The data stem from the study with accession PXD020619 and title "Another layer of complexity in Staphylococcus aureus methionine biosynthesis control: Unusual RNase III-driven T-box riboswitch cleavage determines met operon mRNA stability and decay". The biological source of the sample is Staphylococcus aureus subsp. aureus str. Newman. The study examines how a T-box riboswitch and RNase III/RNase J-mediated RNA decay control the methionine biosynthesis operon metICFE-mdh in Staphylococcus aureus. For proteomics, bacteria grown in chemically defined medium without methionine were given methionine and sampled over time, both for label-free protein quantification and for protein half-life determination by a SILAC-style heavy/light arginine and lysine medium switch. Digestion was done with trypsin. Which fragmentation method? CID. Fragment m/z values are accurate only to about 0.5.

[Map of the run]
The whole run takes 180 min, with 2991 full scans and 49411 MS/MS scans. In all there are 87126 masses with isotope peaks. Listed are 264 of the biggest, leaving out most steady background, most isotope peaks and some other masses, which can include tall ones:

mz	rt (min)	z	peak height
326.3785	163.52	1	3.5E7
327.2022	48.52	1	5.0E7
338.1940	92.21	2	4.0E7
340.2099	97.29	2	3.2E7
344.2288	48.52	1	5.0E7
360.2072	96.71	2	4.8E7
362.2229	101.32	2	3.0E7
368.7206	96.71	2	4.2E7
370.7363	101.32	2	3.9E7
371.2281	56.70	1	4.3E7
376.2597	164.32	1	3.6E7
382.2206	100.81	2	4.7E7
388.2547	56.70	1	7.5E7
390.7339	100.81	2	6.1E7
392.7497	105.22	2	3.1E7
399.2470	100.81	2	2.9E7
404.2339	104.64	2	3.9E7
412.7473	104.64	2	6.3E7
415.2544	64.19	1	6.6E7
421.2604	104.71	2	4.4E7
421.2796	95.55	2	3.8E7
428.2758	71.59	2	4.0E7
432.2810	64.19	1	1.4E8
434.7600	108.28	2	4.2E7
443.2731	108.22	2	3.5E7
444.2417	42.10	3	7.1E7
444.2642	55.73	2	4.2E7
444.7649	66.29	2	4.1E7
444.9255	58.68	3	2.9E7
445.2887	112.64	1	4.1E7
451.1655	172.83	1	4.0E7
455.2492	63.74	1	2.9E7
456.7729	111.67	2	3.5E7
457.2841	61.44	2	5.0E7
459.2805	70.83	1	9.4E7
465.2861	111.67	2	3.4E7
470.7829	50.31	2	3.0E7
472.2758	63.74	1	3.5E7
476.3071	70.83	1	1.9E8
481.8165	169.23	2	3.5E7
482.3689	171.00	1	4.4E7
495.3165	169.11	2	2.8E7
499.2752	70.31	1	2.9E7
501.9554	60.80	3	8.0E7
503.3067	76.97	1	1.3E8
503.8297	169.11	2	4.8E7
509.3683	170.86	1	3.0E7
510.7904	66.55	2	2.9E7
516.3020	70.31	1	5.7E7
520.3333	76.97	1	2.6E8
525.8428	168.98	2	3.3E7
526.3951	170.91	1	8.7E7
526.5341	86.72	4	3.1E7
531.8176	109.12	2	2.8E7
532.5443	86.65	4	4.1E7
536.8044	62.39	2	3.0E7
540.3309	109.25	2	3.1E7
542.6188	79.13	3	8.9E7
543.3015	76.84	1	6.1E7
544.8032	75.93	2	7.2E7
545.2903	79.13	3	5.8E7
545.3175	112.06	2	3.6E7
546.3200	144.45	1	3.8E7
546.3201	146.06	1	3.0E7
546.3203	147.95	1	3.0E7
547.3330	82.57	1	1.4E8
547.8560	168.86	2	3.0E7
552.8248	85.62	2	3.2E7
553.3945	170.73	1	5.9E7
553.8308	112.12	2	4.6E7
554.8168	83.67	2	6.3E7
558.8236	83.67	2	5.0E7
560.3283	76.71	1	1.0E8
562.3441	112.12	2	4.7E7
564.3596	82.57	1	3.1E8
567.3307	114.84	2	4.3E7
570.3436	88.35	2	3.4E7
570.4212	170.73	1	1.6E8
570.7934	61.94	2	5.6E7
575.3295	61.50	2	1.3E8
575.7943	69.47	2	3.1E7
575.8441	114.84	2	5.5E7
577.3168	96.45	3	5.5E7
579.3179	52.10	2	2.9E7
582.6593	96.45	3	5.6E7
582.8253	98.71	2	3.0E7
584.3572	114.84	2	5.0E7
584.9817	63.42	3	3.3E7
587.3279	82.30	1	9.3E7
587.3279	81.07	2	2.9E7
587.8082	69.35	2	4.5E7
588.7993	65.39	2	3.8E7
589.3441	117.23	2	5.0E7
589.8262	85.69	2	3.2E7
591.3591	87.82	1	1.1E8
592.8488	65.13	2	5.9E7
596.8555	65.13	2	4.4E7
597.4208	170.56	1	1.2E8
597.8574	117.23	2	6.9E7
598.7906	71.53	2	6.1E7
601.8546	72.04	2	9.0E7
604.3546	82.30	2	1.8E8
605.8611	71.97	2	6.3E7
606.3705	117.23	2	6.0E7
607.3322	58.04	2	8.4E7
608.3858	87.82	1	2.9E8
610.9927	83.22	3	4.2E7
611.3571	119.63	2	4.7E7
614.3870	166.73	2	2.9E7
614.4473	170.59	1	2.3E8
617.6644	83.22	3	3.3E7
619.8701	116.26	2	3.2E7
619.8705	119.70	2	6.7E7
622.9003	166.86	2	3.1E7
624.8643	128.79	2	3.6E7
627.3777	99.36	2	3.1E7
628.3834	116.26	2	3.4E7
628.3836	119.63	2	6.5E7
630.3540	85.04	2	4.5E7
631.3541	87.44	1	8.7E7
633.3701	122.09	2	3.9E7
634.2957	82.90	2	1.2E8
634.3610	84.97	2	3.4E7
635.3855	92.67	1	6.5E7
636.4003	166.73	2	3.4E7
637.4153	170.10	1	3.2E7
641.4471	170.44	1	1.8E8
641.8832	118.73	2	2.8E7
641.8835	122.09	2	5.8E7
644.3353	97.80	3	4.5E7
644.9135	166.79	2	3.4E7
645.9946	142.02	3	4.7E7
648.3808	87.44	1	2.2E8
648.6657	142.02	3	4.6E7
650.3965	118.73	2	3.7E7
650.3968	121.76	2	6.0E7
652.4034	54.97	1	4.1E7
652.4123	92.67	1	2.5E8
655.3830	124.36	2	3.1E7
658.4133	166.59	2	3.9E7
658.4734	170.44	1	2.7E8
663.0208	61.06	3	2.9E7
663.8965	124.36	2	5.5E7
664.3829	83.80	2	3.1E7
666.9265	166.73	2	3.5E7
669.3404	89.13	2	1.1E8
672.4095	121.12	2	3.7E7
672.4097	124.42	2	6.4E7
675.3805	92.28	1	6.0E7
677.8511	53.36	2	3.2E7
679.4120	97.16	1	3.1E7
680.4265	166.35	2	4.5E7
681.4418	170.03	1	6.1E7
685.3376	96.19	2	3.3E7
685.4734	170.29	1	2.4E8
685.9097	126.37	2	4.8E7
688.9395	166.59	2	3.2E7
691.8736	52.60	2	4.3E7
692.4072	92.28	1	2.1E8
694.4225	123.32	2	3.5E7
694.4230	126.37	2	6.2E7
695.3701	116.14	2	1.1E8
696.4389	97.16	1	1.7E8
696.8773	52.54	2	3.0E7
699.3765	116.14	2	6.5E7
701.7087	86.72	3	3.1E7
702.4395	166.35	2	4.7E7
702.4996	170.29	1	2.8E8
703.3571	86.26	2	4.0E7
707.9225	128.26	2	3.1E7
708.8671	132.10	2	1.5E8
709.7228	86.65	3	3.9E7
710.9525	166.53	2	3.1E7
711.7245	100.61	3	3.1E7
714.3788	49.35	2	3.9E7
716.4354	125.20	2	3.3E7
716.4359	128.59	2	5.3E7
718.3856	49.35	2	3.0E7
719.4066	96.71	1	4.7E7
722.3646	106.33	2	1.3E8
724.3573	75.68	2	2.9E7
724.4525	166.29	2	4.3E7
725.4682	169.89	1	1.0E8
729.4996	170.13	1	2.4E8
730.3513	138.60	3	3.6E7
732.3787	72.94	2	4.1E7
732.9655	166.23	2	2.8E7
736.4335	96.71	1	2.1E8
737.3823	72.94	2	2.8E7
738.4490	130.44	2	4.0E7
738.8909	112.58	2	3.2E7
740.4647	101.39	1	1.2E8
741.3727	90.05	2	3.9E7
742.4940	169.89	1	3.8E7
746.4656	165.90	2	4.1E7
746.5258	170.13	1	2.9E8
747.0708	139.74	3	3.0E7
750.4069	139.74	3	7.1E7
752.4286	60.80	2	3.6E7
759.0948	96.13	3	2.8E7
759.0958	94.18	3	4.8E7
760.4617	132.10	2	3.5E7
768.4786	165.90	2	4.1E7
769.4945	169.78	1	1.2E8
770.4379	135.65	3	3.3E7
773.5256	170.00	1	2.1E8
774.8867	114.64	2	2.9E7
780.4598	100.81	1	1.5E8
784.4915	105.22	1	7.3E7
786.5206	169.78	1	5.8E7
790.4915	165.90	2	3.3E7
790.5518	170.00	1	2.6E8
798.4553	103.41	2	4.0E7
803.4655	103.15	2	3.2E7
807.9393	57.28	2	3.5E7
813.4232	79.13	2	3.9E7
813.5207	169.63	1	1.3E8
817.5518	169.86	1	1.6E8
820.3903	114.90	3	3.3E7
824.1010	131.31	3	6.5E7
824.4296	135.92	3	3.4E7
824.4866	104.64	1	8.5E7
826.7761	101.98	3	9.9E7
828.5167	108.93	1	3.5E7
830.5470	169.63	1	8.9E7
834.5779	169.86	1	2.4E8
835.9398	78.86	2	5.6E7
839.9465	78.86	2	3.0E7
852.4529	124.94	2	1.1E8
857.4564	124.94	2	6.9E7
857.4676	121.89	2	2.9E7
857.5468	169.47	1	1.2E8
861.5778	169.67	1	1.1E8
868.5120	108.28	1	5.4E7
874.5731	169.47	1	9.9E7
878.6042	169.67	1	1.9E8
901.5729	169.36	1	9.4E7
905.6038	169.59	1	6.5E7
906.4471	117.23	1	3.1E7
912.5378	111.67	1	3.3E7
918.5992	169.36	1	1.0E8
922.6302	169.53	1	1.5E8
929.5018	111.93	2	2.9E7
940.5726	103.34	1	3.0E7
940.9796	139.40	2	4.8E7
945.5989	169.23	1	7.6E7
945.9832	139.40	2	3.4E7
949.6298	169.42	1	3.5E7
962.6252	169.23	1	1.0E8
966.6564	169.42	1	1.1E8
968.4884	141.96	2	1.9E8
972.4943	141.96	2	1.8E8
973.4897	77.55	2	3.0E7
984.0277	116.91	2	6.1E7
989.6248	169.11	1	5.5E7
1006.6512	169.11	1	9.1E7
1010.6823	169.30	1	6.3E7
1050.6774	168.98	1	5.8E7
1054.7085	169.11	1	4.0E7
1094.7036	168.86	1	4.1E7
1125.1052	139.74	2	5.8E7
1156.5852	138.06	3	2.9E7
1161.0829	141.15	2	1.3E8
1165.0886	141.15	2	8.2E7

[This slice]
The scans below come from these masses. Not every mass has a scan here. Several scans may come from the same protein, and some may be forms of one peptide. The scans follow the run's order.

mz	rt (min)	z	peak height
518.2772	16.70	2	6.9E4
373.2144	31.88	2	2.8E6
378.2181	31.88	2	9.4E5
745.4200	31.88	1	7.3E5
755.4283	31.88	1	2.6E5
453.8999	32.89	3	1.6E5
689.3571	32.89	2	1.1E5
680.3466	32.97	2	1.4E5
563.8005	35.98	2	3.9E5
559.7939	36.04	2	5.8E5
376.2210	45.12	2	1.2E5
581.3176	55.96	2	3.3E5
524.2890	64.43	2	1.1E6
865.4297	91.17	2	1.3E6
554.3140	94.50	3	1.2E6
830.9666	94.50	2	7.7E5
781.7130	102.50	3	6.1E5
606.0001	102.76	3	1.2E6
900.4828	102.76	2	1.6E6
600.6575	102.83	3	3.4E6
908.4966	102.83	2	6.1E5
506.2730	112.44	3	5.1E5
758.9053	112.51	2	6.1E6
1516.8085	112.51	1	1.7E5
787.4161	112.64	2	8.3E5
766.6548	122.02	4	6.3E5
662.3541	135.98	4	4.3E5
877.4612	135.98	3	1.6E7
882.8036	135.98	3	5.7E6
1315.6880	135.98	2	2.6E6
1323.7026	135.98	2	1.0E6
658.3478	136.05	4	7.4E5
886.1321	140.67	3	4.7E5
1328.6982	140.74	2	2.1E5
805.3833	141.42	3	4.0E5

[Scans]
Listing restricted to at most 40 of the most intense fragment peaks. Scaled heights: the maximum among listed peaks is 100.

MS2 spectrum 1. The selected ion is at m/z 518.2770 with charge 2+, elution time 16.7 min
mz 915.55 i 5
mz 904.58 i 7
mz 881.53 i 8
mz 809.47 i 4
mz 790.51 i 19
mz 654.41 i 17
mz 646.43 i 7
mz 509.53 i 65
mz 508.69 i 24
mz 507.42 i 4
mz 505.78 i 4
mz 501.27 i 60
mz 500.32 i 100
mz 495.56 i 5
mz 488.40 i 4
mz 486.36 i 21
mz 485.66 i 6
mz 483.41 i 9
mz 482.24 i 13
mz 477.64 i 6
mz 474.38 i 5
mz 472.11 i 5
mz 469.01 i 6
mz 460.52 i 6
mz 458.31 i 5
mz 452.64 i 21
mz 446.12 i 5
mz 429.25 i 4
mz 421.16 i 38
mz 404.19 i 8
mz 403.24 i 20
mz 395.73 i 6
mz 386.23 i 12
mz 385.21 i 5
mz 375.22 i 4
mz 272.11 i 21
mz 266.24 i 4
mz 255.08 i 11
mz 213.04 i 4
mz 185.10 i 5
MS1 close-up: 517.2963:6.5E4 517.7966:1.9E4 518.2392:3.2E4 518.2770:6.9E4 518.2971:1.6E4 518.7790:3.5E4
Fragment assignments: 266.24 is y2-18, 452.64 is y7(2+), 507.42 is y4-18, 509.53 is p-18(2+), 654.41 is y5, 790.51 is y6, 881.53 is b7, 904.58 is y7
Rank 1: MNK(+8.01)EQLEK(+8.01)
Match confidence: high, 99%
Next best: -
From: Fructose-bisphosphate aldolase class 1 (fda, A6QK93)

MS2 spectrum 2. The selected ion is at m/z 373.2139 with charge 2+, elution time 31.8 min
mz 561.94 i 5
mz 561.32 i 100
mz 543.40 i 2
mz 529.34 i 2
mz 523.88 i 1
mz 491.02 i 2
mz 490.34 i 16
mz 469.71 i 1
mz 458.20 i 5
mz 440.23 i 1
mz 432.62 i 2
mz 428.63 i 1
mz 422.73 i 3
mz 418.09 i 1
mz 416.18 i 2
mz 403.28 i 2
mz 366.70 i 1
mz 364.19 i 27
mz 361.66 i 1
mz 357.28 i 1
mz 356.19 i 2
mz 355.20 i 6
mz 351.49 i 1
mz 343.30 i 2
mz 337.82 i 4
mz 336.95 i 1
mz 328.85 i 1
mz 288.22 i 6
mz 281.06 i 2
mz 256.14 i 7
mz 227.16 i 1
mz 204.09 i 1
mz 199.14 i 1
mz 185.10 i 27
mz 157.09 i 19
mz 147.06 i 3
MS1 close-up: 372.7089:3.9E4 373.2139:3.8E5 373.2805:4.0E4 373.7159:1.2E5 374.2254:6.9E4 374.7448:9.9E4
Fragment assignments: 157.09 is y1-18 or a2, 185.10 is b2, 256.14 is b3, 288.22 is y2, 337.82 is y6(2+), 364.19 is p-18(2+), 403.28 is y3, 458.20 is b5, 490.34 is y4, 561.32 is y5
Rank 1: ALASDLR
Match confidence: high, 99%
Next best: -
From: Fructose-bisphosphate aldolase class 1 (fda, A6QK93)

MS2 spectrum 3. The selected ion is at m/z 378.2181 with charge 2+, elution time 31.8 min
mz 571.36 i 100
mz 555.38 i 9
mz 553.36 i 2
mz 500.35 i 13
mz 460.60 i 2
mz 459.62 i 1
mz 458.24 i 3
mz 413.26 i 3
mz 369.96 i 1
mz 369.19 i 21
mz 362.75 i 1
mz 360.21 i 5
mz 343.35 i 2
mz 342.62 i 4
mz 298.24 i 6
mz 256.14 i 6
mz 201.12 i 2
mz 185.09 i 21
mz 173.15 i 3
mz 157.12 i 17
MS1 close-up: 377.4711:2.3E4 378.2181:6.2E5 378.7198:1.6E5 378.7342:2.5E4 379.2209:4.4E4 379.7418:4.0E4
Against scan 2, the neutral mass is about 10.01 Da heavier. The peaks in common include that scan's b3 and b5. Moved by the same mass: scan 2's y2 to 298.24, y3 to 413.26, y4 to 500.35, y5 to 571.36.
Fragment assignments: 157.12 is a2, 185.09 is y1 or b2, 256.14 is b3, 298.24 is y2, 369.19 is p-18(2+), 413.26 is y3, 458.24 is b5, 500.35 is y4, 571.36 is y5
Rank 1: ALASDLR(+10.01)
Match confidence: high, 99%
Next best: -
From: Fructose-bisphosphate aldolase class 1 (fda, A6QK93)

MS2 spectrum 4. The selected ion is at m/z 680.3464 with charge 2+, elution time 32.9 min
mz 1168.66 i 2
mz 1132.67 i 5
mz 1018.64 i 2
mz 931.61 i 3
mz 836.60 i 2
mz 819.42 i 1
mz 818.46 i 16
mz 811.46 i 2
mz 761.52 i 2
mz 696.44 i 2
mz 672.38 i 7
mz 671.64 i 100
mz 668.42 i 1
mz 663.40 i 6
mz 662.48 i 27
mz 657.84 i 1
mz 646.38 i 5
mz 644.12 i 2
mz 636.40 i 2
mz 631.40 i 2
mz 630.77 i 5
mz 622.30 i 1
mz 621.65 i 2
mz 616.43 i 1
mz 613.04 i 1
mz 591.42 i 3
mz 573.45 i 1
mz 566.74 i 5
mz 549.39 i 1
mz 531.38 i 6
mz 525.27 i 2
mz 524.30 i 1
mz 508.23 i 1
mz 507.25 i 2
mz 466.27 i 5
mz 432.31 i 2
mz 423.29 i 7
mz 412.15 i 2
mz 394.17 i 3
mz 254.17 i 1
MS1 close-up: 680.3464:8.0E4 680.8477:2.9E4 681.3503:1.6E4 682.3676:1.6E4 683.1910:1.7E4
Fragment assignments: 432.31 is y3, 466.27 is y8(2+), 531.38 is y4, 566.74 is y10(2+), 646.38 is y5, 671.64 is p-18(2+), 818.46 is y7, 819.42 is y7 13C, 931.61 is y8, 1018.64 is y9, 1132.67 is y10
Rank 1: QVNSLGDDVKER
Match confidence: high, 99%
Next best: -
From: Uncharacterized protein (NWMN_0948, A0A0H3KFN5)

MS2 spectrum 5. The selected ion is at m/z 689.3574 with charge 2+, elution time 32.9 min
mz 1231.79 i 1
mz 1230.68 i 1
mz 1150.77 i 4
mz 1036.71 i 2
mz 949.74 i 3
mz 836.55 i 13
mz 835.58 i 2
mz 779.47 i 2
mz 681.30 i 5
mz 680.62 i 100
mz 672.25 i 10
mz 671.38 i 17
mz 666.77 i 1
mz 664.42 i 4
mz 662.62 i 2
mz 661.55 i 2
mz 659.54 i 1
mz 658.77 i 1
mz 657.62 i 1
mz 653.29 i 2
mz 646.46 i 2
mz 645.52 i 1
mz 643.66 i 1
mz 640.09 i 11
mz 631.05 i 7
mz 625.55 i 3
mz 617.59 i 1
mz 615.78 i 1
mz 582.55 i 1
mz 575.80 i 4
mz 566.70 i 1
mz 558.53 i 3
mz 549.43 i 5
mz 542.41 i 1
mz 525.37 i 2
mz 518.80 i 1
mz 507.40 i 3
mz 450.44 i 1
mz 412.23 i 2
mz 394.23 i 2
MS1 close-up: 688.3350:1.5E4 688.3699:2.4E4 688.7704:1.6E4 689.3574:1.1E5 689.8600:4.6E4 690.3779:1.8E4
Relative to scan 4, this peptide measures about 18.02 Da heavier. Moved by the same mass: that scan's y4 to 549.43, y5 to 664.42, y7 to 836.55, y8 to 949.74, y10 to 1150.77.
Fragment assignments: 549.43 is y4, 575.80 is y10(2+), 625.55 is y11(2+), 664.42 is y5, 680.62 is p-18(2+), 779.47 is y6, 836.55 is y7, 949.74 is y8, 1150.77 is y10
Rank 1: QVNSLGDDVK(+8.01)ER(+10.01)
Match confidence: high, 99%
Next best: -
From: Uncharacterized protein (NWMN_0948, A0A0H3KFN5)

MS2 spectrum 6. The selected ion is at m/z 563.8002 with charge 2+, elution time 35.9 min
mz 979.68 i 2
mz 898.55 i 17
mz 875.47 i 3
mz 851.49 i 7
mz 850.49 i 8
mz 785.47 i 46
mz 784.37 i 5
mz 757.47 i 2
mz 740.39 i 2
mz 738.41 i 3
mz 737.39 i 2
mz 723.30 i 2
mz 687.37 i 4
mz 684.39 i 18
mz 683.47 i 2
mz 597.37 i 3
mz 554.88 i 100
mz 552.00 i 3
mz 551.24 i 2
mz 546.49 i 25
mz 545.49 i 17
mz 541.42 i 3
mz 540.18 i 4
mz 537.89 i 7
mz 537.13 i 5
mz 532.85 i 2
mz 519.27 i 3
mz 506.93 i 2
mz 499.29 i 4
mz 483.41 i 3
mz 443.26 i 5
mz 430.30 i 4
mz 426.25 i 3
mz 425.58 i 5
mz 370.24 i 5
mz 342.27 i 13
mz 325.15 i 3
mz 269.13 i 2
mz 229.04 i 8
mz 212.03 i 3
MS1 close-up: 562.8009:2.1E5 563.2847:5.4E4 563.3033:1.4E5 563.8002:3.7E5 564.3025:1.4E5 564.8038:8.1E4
Fragment assignments: 212.03 is b2-17, 229.04 is b2, 269.13 is y2, 325.15 is b3-17, 342.27 is b3, 370.24 is y3, 426.25 is b4-17, 443.26 is b4, 483.41 is y4, 554.88 is p-18(2+), 597.37 is y5, 684.39 is y6, 740.39 is b7-17, 757.47 is b7, 785.47 is y7, 898.55 is y8
Rank 1: NNLTSNLTNK(+8.01)
Match confidence: high, 99%
Next best: -
From: Uncharacterized protein (NWMN_0948, A0A0H3KFN5)

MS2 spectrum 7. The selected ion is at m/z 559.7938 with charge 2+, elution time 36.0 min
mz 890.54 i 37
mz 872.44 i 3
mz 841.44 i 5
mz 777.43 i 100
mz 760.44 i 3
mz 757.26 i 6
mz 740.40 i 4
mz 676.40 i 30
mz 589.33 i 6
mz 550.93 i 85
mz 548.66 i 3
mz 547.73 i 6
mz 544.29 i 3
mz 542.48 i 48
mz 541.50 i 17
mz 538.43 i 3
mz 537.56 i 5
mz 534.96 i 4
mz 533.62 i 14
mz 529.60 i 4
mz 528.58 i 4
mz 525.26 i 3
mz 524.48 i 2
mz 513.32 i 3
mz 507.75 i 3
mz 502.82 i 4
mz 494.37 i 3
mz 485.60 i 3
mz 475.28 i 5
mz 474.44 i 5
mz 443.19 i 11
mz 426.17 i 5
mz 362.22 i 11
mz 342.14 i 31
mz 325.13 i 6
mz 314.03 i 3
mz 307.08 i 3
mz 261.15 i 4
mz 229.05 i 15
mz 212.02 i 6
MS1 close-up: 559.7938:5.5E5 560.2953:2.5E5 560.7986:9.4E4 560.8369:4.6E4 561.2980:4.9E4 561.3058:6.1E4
Against scan 6, this peptide measures about 8.01 Da lighter. Recurring here: that scan's b2, b3, b4 and b7. Moved by the same mass: that scan's y2 to 261.15, y3 to 362.22, y4 to 475.28, y5 to 589.33, y6 to 676.40.
Fragment assignments: 212.02 is b2-17, 229.05 is b2, 261.15 is y2, 325.13 is b3-17, 342.14 is b3, 362.22 is y3, 426.17 is b4-17, 443.19 is b4, 475.28 is y4, 502.82 is y9(2+), 513.32 is b5-17, 550.93 is p-18(2+), 589.33 is y5, 676.40 is y6, 740.40 is b7-17, 757.26 is b7, 760.44 is y7-17, 777.43 is y7, 841.44 is b8-17, 872.44 is y8-18, 890.54 is y8
Rank 1: NNLTSNLTNK
Match confidence: high, 99%
Next best: -
From: Uncharacterized protein (NWMN_0948, A0A0H3KFN5)

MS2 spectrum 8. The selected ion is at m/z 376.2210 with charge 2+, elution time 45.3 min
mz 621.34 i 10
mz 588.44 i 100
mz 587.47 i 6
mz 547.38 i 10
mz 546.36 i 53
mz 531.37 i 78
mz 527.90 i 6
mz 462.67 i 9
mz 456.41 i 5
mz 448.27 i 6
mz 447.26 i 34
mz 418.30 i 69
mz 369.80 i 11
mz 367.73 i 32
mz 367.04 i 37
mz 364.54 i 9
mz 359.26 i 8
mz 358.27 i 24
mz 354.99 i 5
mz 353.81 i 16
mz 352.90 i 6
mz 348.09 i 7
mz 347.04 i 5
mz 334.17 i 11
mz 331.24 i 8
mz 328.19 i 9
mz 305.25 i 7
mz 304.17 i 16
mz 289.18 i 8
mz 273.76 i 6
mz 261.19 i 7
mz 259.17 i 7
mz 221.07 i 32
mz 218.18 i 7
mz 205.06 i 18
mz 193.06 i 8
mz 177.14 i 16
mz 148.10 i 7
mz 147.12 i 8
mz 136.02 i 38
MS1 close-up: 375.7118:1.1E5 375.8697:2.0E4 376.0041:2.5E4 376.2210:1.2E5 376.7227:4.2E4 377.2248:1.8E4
Fragment assignments: 147.12 is y1, 193.06 is a2, 218.18 is y2, 221.07 is b2, 331.24 is y3, 334.17 is b3, 367.04 is p-18(2+), 418.30 is y4, 531.37 is y5, 587.47 is b6-18, 588.44 is y6
Rank 1: YGISIAK
Match confidence: high, 99%
Next best: -
From: N-acetylmuramoyl-L-alanine amidase sle1 (sle1, P0C1U7)

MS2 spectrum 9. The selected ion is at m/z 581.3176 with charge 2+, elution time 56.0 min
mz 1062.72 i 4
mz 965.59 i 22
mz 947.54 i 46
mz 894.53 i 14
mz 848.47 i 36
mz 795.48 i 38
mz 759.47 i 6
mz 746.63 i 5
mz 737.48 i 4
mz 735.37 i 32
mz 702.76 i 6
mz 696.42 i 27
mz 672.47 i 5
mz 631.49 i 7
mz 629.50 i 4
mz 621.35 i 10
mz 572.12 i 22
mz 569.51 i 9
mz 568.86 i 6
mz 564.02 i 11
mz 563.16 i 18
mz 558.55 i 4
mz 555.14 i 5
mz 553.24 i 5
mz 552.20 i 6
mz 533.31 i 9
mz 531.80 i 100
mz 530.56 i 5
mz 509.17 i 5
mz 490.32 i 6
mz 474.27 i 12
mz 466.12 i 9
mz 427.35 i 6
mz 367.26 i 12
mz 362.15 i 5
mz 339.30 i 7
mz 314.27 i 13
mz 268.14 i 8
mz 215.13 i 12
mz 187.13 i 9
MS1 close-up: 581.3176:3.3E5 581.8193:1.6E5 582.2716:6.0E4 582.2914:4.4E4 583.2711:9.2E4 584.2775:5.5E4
Fragment assignments: 187.13 is a2, 215.13 is b2, 314.27 is b3, 362.15 is y3, 427.35 is b4, 474.27 is y8(2+), 490.32 is y4, 572.12 is p-18(2+), 621.35 is y5, 672.47 is b6, 735.37 is y6, 848.47 is y7, 947.54 is y8
Rank 1: TLVLNMQTNK
Match confidence: high, 99%
Next best: -
From: Uncharacterized protein (NWMN_0798, A0A0H3KFA8)

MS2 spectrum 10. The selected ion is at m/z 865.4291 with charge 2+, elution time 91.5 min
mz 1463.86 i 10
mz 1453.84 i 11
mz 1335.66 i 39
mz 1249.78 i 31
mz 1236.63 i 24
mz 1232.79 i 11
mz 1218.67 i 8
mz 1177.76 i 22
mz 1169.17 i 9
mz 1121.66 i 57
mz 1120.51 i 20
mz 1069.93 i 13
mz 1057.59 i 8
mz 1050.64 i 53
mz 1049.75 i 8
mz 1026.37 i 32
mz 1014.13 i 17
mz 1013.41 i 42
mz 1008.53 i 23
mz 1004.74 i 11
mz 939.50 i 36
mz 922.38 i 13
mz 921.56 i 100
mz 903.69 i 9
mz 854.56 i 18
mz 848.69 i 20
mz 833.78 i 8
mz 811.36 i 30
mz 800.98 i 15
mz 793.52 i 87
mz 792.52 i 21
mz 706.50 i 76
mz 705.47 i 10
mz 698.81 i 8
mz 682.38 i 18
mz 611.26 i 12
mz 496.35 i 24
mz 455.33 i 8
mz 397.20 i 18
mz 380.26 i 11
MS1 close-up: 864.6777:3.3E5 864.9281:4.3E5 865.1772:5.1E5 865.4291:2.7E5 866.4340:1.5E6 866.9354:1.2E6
Fragment assignments: nothing assigned
Rank 1: no peptide assigned

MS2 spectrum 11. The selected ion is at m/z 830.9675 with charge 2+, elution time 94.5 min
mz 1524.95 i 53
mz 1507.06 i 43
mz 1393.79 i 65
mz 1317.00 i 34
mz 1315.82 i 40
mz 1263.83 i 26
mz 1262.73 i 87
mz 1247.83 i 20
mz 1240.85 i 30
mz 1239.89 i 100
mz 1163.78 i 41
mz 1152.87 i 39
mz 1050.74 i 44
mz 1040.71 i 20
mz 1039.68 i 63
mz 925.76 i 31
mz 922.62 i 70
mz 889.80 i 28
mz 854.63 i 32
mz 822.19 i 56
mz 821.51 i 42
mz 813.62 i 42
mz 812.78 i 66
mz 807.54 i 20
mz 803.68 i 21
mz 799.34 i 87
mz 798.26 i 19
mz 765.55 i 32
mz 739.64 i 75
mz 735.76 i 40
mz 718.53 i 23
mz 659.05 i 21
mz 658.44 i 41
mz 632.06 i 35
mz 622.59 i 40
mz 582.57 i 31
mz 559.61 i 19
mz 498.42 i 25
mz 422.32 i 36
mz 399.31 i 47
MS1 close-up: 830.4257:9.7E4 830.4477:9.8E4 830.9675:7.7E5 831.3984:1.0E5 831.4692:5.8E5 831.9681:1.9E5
Fragment assignments: 399.31 is y3, 422.32 is b4, 498.42 is y4, 582.57 is b11(2+), 622.59 is b6, 632.06 is b12(2+), 718.53 is b7-18, 739.64 is y6, 807.54 is b8, 822.19 is p-18(2+), 854.63 is y7, 922.62 is b9, 925.76 is y8, 1039.68 is y9, 1040.71 is y9 13C, 1050.74 is b10, 1152.87 is y10, 1163.78 is b11, 1239.89 is y11, 1240.85 is y11 13C, 1262.73 is b12, 1263.83 is b12 13C, 1393.79 is b13, 1507.06 is b14, 1524.95 is y14
Rank 1: K(+8.01)GLDSLNADQLVMLK(+8.01)
Match confidence: high, 99%
Next best: -
From: Fructose-bisphosphate aldolase class 1 (fda, A6QK93)

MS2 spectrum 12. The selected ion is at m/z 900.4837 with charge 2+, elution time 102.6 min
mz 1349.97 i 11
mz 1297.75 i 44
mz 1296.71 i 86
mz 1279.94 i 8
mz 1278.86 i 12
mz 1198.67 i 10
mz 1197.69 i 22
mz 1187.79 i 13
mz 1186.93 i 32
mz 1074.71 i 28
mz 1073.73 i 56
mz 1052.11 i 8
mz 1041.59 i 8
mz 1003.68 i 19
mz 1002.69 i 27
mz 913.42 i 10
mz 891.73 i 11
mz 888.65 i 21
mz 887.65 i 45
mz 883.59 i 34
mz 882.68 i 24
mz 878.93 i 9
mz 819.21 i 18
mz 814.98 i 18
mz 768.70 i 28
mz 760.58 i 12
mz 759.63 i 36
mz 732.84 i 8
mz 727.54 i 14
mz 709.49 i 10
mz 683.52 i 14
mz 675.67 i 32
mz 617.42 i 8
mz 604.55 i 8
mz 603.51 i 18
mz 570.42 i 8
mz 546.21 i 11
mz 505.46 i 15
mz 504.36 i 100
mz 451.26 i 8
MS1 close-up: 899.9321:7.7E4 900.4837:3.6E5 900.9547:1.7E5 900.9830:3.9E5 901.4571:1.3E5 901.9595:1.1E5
Fragment assignments: 451.26 is b4, 504.36 is y4, 505.46 is y4 13C, 603.51 is y5, 604.55 is y5 13C, 675.67 is y12(2+), 709.49 is b6-18, 727.54 is b6, 732.84 is y13(2+), 759.63 is y7, 760.58 is y7 13C, 768.70 is y14(2+), 819.21 is y15(2+), 887.65 is y8, 888.65 is y8 13C, 891.73 is p-18(2+), 913.42 is b8, 1002.69 is y9, 1003.68 is y9 13C, 1041.59 is b9, 1073.73 is y10, 1074.71 is y10 13C, 1186.93 is y11, 1187.79 is y11 13C, 1197.69 is b11, 1198.67 is b11 13C, 1296.71 is b12, 1297.75 is b12 13C, 1349.97 is y12
Rank 1: YTADYLADKGVVPFLK
Match confidence: high, 99%
Next best: -
From: Fructose-bisphosphate aldolase class 1 (fda, A6QK93)

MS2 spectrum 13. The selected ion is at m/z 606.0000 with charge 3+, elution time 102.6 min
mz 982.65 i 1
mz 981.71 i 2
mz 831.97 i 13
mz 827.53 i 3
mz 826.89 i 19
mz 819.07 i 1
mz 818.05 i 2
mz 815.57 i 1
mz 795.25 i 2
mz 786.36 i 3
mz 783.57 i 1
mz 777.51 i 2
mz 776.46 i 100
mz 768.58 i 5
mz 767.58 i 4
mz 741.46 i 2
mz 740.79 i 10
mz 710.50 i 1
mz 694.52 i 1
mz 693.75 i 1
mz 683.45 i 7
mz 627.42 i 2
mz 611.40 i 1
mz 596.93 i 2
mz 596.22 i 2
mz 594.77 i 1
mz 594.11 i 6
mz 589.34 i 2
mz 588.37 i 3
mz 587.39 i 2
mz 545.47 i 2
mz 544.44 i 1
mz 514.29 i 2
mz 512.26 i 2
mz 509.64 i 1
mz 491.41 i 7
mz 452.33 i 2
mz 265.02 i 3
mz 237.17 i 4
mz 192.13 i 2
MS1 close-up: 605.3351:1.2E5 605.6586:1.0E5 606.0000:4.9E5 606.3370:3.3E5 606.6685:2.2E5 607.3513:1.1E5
Against scan 12, this peptide measures about 16.03 Da heavier. Moved by the same mass, divided by the ion's charge: that scan's y12(2+) to 683.45, y13(2+) to 740.79, y14(2+) to 776.46, y15(2+) to 826.89.
Fragment assignments: 237.17 is a2, 265.02 is b2, 512.26 is y4, 596.22 is b5-18, 683.45 is y12(2+), 740.79 is y13(2+), 776.46 is y14(2+), 826.89 is y15(2+)
Rank 1: YTADYLADK(+8.01)GVVPFLK(+8.01)
Match confidence: high, 99%
Next best: -
From: Fructose-bisphosphate aldolase class 1 (fda, A6QK93)

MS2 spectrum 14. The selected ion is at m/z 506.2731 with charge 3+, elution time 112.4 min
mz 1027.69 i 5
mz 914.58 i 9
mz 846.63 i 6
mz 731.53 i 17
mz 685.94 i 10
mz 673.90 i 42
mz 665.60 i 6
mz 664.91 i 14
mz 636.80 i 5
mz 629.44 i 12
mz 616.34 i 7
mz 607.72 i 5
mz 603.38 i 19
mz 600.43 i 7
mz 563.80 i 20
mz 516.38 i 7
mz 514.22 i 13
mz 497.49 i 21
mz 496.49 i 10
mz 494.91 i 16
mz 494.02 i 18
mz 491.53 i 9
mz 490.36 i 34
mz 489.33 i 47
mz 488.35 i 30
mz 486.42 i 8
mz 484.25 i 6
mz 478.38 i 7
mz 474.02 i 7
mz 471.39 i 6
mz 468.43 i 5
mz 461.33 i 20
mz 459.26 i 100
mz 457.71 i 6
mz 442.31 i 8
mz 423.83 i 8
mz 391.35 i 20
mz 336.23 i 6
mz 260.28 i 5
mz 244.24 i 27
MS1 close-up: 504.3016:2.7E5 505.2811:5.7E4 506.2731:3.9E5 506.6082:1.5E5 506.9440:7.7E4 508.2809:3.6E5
Fragment assignments: 260.28 is y2, 336.23 is b7(2+), 391.35 is y3, 423.83 is y7(2+), 457.71 is b9(2+), 459.26 is y8(2+), 468.43 is b5-18, 486.42 is b5, 514.22 is b10(2+), 516.38 is y9(2+), 563.80 is b11(2+) or y10-18(2+), 600.43 is b6, 603.38 is y5, 616.34 is y11(2+), 629.44 is b12(2+), 664.91 is y12-18(2+), 673.90 is y12(2+), 685.94 is b13(2+), 731.53 is y6, 846.63 is y7, 914.58 is b9, 1027.69 is b10
Rank 1: GLDSLNADQLVMLK
Match confidence: high, 99%
Next best: -
From: Fructose-bisphosphate aldolase class 1 (fda, A6QK93)

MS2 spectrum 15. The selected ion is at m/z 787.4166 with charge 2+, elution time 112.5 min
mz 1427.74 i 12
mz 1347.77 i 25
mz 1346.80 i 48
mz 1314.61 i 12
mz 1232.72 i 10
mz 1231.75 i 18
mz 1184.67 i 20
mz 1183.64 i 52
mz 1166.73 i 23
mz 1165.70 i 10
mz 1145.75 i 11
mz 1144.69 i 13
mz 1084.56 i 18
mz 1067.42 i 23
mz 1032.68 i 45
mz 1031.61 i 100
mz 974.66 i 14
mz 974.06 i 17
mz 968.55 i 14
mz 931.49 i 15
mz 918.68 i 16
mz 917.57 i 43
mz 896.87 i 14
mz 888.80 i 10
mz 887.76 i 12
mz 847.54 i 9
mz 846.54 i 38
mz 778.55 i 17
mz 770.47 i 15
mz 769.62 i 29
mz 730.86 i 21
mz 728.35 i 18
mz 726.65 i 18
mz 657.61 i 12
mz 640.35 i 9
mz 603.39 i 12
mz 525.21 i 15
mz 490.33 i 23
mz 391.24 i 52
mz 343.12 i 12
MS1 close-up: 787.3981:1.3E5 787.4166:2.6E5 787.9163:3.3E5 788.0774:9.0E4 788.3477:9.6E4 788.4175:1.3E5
Compared with scan 14, the neutral mass is about 57.02 Da heavier. Recurring here: that scan's y3, y5 and y7. Shifted by that mass: scan 14's b10 to 1084.56.
Fragment assignments: 343.12 is b3, 391.24 is y3, 490.33 is y4, 525.21 is b5-18, 603.39 is y5, 640.35 is b6-17, 728.35 is b7, 778.55 is p-18(2+), 846.54 is y7, 847.54 is y7 13C, 917.57 is y8, 918.68 is y8 13C, 1031.61 is y9, 1032.68 is y9 13C, 1084.56 is b10, 1144.69 is y10, 1145.75 is y10 13C, 1165.70 is b11-18, 1183.64 is b11, 1184.67 is b11 13C, 1231.75 is y11, 1232.72 is y11 13C, 1314.61 is b12, 1346.80 is y12, 1347.77 is y12 13C, 1427.74 is b13
Rank 1: (+57.02)-GLDSLNADQLVMLK
Match confidence: medium, 65%
Next best: -
From: Fructose-bisphosphate aldolase class 1 (fda, A6QK93), if the peptide is right

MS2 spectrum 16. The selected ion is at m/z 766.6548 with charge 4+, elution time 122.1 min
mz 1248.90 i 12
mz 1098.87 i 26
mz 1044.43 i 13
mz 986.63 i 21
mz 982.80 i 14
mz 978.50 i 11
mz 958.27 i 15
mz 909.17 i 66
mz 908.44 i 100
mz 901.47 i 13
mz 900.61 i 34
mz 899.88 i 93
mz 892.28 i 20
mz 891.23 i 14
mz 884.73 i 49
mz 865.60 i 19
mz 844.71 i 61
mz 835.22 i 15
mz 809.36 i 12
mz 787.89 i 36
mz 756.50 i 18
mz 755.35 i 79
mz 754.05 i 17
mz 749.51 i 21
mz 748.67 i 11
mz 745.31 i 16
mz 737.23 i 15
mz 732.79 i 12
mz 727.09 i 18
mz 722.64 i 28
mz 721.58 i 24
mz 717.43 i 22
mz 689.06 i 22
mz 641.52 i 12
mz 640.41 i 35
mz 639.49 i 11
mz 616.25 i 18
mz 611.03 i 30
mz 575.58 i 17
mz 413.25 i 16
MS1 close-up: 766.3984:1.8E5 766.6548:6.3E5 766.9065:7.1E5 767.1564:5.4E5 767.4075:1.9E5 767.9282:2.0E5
Fragment assignments: 413.25 is y3, 575.58 is b11(2+), 640.41 is y5, 641.52 is y5 13C, 689.06 is b13(2+), 721.58 is b7, 722.64 is y12(2+), 745.31 is b14(2+), 755.35 is y6, 756.50 is y6 13C, 787.89 is y13(2+), 844.71 is y14(2+), 884.73 is b24(3+), 908.44 is y15(2+), 958.27 is y16(2+), 978.50 is b9, 986.63 is y17(2+), 1098.87 is b20(2+) or y19-18(2+)
Rank 1: VDK(+8.01)GLAEEQNGVQLMK(+8.01)PIDNLDNLLDR(+10.01)
Match confidence: high, 99%
Next best: -
From: Fructose-bisphosphate aldolase class 1 (fda, A6QK93)

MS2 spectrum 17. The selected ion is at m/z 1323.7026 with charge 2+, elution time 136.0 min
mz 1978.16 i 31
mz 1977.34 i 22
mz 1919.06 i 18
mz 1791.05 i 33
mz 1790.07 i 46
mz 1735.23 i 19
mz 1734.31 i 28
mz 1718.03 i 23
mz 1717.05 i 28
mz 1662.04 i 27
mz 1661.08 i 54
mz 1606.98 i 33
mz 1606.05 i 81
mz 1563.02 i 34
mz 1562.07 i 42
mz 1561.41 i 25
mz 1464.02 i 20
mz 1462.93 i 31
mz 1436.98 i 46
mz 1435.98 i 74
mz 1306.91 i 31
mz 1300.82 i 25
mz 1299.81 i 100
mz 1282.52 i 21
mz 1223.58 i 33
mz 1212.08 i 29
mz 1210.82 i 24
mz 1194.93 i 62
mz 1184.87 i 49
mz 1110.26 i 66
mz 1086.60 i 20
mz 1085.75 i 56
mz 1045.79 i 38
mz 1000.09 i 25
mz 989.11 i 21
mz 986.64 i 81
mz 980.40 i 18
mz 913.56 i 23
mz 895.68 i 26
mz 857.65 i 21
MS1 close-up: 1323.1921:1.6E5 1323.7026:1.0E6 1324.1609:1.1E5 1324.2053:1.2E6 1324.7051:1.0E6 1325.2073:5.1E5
Fragment assignments: 857.65 is y7, 895.68 is b8-18 or b16(2+), 913.56 is b8, 980.40 is y17-18(2+), 986.64 is y8, 989.11 is y17(2+), 1045.79 is y18(2+), 1085.75 is y9, 1086.60 is y9 13C, 1110.26 is y19(2+), 1184.87 is y10, 1223.58 is y21(2+), 1299.81 is y11, 1300.82 is y11 13C, 1435.98 is y12, 1436.98 is y12 13C, 1462.93 is b13, 1464.02 is b13 13C, 1562.07 is b14, 1563.02 is b14 13C, 1606.05 is y14, 1606.98 is y14 13C, 1661.08 is b15, 1662.04 is b15 13C, 1717.05 is y15-17, 1718.03 is y15-17 13C, 1790.07 is b16, 1791.05 is b16 13C, 1977.34 is y17, 1978.16 is y17 13C
Rank 1: SNILELNEQGIK(+8.01)DVVEQQFEVAK(+8.01)
Match confidence: high, 99%
Next best: -
From: Fructose-bisphosphate aldolase class 1 (fda, A6QK93)

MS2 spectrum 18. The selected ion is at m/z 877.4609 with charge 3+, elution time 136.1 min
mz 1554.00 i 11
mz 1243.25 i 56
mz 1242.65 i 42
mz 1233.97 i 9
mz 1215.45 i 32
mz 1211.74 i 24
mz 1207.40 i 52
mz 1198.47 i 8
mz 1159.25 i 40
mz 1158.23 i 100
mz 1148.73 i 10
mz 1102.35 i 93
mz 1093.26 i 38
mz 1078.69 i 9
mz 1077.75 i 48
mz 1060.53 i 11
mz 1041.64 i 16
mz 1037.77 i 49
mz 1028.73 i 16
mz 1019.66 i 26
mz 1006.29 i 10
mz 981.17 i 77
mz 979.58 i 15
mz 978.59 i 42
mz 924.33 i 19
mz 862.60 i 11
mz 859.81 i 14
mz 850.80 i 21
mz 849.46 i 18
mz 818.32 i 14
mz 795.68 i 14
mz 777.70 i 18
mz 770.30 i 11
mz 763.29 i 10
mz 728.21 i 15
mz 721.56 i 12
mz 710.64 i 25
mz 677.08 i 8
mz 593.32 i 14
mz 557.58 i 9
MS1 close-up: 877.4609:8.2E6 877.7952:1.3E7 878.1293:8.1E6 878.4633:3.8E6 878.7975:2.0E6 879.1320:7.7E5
Against scan 17, the neutral mass is about 16.03 Da lighter. Shifted by that mass, divided by the ion's charge: that scan's y17(2+) to 981.17, y18(2+) to 1037.77, y19(2+) to 1102.35, y21(2+) to 1215.45.
Fragment assignments: 593.32 is y5, 710.64 is y12(2+), 721.56 is y6, 728.21 is b13(2+), 777.70 is b14(2+), 795.68 is y14(2+), 849.46 is y7, 859.81 is y15(2+), 924.33 is y16(2+), 978.59 is y8, 979.58 is y8 13C, 981.17 is y17(2+), 1019.66 is b18(2+), 1028.73 is y18-18(2+), 1037.77 is y18(2+), 1041.64 is b9, 1060.53 is y9-17, 1077.75 is y9, 1078.69 is y9 13C, 1093.26 is b19(2+), 1102.35 is y19(2+), 1148.73 is b20-18(2+), 1207.40 is b21(2+), 1211.74 is b11, 1215.45 is y21(2+), 1233.97 is b22-18(2+), 1242.65 is b22(2+), 1554.00 is b14
Rank 1: SNILELNEQGIKDVVEQQFEVAK
Match confidence: high, 99%
Next best: -
From: Fructose-bisphosphate aldolase class 1 (fda, A6QK93)

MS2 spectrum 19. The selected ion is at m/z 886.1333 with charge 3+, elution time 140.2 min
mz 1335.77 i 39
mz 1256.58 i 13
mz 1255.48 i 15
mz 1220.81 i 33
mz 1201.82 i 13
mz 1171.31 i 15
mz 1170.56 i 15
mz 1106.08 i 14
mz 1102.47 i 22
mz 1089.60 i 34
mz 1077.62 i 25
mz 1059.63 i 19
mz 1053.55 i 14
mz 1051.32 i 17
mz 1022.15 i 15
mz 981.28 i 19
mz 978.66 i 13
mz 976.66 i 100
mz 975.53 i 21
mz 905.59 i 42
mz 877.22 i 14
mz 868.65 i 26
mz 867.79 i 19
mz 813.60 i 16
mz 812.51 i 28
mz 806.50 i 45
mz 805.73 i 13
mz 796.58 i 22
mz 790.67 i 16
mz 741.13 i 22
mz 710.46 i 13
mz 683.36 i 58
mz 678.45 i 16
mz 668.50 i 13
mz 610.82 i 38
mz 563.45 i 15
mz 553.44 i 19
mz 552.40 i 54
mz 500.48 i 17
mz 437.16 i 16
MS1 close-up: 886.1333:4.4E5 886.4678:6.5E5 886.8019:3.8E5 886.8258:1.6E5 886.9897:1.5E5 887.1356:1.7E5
Fragment assignments: nothing assigned
Rank 1: no reliable match

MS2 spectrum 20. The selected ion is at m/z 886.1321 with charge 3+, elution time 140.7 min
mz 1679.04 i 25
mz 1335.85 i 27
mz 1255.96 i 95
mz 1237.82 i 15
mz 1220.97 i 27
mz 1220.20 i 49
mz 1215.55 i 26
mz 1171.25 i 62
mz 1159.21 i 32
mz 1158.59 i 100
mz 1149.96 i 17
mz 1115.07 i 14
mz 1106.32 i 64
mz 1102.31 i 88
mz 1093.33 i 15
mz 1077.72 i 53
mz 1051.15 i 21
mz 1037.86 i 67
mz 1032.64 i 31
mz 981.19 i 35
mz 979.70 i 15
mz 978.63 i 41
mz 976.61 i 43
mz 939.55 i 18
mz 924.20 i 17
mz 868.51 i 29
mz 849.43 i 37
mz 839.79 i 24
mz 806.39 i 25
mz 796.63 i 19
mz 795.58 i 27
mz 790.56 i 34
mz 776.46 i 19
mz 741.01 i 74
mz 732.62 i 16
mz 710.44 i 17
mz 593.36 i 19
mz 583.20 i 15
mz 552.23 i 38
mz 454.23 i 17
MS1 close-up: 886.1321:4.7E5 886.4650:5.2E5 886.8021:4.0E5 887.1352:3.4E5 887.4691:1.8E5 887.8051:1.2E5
Relative to scan 18, the neutral mass is about 26.01 Da heavier. Recurring here: scan 18's y9, y12(2+), y14(2+), y16(2+), y17(2+), y18(2+), y19(2+) and y21(2+). Shifted by that mass, divided by the ion's charge: scan 18's b11 to 1237.82, b13(2+) to 741.01, b14(2+) to 790.56, b18(2+) to 1032.64, b19(2+) to 1106.32.
Fragment assignments: 454.23 is b4, 583.20 is b5, 593.36 is y5, 710.44 is y12(2+), 741.01 is b13(2+), 790.56 is b14(2+), 795.58 is y14(2+), 849.43 is y7, 924.20 is y16(2+), 939.55 is b8, 978.63 is y8, 979.70 is y8 13C, 981.19 is y17(2+), 1032.64 is b18(2+), 1037.86 is y18(2+), 1077.72 is y9, 1093.33 is y19-18(2+), 1102.31 is y19(2+), 1106.32 is b19(2+), 1149.96 is y20-18(2+), 1158.59 is y20(2+), 1215.55 is y21(2+), 1220.20 is b21(2+), 1237.82 is b11, 1255.96 is b22(2+), 1679.04 is b15
Rank 1: (+26.02)-SNILELNEQGIKDVVEQQFEVAK
Match confidence: medium, 70%
Next best: -
From: Fructose-bisphosphate aldolase class 1 (fda, A6QK93), if the peptide is right

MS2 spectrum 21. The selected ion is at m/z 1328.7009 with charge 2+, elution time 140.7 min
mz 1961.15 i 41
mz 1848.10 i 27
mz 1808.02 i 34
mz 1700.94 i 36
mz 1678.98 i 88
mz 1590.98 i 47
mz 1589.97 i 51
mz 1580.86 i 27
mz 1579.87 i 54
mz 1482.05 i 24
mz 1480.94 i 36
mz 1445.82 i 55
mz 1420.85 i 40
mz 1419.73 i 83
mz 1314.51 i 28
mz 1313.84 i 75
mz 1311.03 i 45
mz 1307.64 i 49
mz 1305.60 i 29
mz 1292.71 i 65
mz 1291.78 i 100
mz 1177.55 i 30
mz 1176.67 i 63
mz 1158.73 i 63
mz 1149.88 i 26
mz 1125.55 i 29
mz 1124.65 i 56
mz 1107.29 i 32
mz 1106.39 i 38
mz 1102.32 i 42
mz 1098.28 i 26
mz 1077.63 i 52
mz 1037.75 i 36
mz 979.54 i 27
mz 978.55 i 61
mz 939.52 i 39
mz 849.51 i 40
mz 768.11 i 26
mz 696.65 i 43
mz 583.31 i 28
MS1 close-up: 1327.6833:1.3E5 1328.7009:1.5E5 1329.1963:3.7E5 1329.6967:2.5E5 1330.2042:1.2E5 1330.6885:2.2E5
Compared with scan 18, this peptide measures about 26.03 Da heavier. The peaks in common include scan 18's y7, y8, y9, y18(2+) and y19(2+). Moved by the same mass, divided by the ion's charge: that scan's b14 to 1579.87, b19(2+) to 1106.39.
Fragment assignments: 583.31 is b5, 696.65 is b6, 849.51 is y7, 939.52 is b8, 978.55 is y8, 979.54 is y8 13C, 1037.75 is y18(2+), 1077.63 is y9, 1102.32 is y19(2+), 1106.39 is b19(2+), 1124.65 is b10, 1125.55 is b10 13C, 1149.88 is y20-18(2+), 1158.73 is y20(2+) or y10-18, 1176.67 is y10, 1177.55 is y10 13C, 1291.78 is y11, 1292.71 is y11 13C, 1419.73 is y12, 1420.85 is y12 13C, 1480.94 is b13, 1482.05 is b13 13C, 1579.87 is b14, 1580.86 is b14 13C, 1589.97 is y14, 1590.98 is y14 13C, 1678.98 is b15, 1808.02 is b16, 1961.15 is y17
Rank 1: (+26.02)-SNILELNEQGIKDVVEQQFEVAK
Match confidence: fairly high, 85%
Next best: -
From: Fructose-bisphosphate aldolase class 1 (fda, A6QK93)

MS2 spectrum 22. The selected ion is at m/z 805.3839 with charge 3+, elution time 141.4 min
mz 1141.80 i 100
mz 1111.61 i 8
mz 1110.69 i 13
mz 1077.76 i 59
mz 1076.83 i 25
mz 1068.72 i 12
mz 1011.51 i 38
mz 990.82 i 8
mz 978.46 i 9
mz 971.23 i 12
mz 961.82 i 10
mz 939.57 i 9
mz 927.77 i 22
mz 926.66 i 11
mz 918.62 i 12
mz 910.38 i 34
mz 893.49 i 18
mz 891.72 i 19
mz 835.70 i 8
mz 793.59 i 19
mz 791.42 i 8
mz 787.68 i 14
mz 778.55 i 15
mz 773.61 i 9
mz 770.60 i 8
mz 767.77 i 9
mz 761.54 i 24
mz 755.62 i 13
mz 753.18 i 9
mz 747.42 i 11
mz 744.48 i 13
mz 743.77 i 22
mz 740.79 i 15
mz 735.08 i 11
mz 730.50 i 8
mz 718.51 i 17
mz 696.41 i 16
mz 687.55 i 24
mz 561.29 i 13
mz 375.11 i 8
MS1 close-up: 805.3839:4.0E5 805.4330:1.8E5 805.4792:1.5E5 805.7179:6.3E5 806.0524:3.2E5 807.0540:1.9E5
Fragment assignments: 375.11 is y3, 561.29 is y5, 687.55 is b13-18(2+), 696.41 is b13(2+) or y13-18(2+), 747.42 is y7, 753.18 is b14(2+), 761.54 is b21(3+), 791.42 is y15(2+), 893.49 is y8-17, 910.38 is y8, 918.62 is b17-18(2+), 927.77 is b17(2+), 971.23 is b18(2+), 1011.51 is b19-18(2+), 1068.72 is b20-18(2+), 1077.76 is b20(2+), 1110.69 is y10, 1111.61 is y10 13C, 1141.80 is b21(2+)
Rank 1: EEFDKALGDAVESIYDASVNKN
Match confidence: high, 99%
Next best: -
From: Fructose-bisphosphate aldolase class 1 (fda, A6QK93)

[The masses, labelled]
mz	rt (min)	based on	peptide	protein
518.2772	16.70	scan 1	MNK(+8.01)EQLEK(+8.01)	fda
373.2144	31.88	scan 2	ALASDLR	fda
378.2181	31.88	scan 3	ALASDLR(+10.01)	fda
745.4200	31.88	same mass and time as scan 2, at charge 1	ALASDLR	fda
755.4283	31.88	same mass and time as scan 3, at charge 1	ALASDLR(+10.01)	fda
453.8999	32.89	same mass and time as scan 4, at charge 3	QVNSLGDDVKER	Uncharacterized protein (A0A0H3KFN5)
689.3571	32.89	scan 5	QVNSLGDDVK(+8.01)ER(+10.01)	Uncharacterized protein (A0A0H3KFN5)
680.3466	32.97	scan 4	QVNSLGDDVKER	Uncharacterized protein (A0A0H3KFN5)
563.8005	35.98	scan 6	NNLTSNLTNK(+8.01)	Uncharacterized protein (A0A0H3KFN5)
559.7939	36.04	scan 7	NNLTSNLTNK	Uncharacterized protein (A0A0H3KFN5)
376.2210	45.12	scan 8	YGISIAK	sle1
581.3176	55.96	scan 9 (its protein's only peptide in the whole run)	TLVLNMQTNK	Uncharacterized protein (A0A0H3KFA8) (rests on one peptide)
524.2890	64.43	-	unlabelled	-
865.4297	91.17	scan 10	unlabelled	-
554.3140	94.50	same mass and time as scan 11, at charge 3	K(+8.01)GLDSLNADQLVMLK(+8.01)	fda
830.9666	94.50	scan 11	K(+8.01)GLDSLNADQLVMLK(+8.01)	fda
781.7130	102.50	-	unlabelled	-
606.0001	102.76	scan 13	YTADYLADK(+8.01)GVVPFLK(+8.01)	fda
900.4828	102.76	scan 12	YTADYLADKGVVPFLK	fda
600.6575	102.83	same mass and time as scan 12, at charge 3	YTADYLADKGVVPFLK	fda
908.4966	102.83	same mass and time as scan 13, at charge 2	YTADYLADK(+8.01)GVVPFLK(+8.01)	fda
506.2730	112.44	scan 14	GLDSLNADQLVMLK	fda
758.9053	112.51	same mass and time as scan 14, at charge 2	GLDSLNADQLVMLK	fda
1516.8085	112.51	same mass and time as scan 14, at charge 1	GLDSLNADQLVMLK	fda
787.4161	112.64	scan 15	(+57.02)-GLDSLNADQLVMLK (uncertain)	fda, if the peptide is right
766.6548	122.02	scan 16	VDK(+8.01)GLAEEQNGVQLMK(+8.01)PIDNLDNLLDR(+10.01)	fda
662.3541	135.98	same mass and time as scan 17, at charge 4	SNILELNEQGIK(+8.01)DVVEQQFEVAK(+8.01)	fda
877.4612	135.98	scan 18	SNILELNEQGIKDVVEQQFEVAK	fda
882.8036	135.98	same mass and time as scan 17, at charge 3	SNILELNEQGIK(+8.01)DVVEQQFEVAK(+8.01)	fda
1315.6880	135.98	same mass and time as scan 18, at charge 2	SNILELNEQGIKDVVEQQFEVAK	fda
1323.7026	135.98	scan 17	SNILELNEQGIK(+8.01)DVVEQQFEVAK(+8.01)	fda
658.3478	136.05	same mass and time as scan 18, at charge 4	SNILELNEQGIKDVVEQQFEVAK	fda
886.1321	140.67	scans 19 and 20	(+26.02)-SNILELNEQGIKDVVEQQFEVAK (uncertain)	fda, if the peptide is right
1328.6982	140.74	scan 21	(+26.02)-SNILELNEQGIKDVVEQQFEVAK	fda
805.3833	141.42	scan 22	EEFDKALGDAVESIYDASVNKN	fda

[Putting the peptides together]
- Scans 1, 2, 3, 11, 12, 13, 14, 16, 17, 18, 21 and 22: 8 peptides of Fructose-bisphosphate aldolase class 1 (fda, A6QK93). These scans cover residues 1-8, 86-128, 141-163, 198-212, 263-269 and 275-296 of its 296 residues. Scans 15 and 20 may belong here too.
- Scans 4, 5, 6 and 7: 2 peptides of Uncharacterized protein (NWMN_0948, A0A0H3KFN5). These scans cover residues 5-14 and 93-104 of its 180 residues.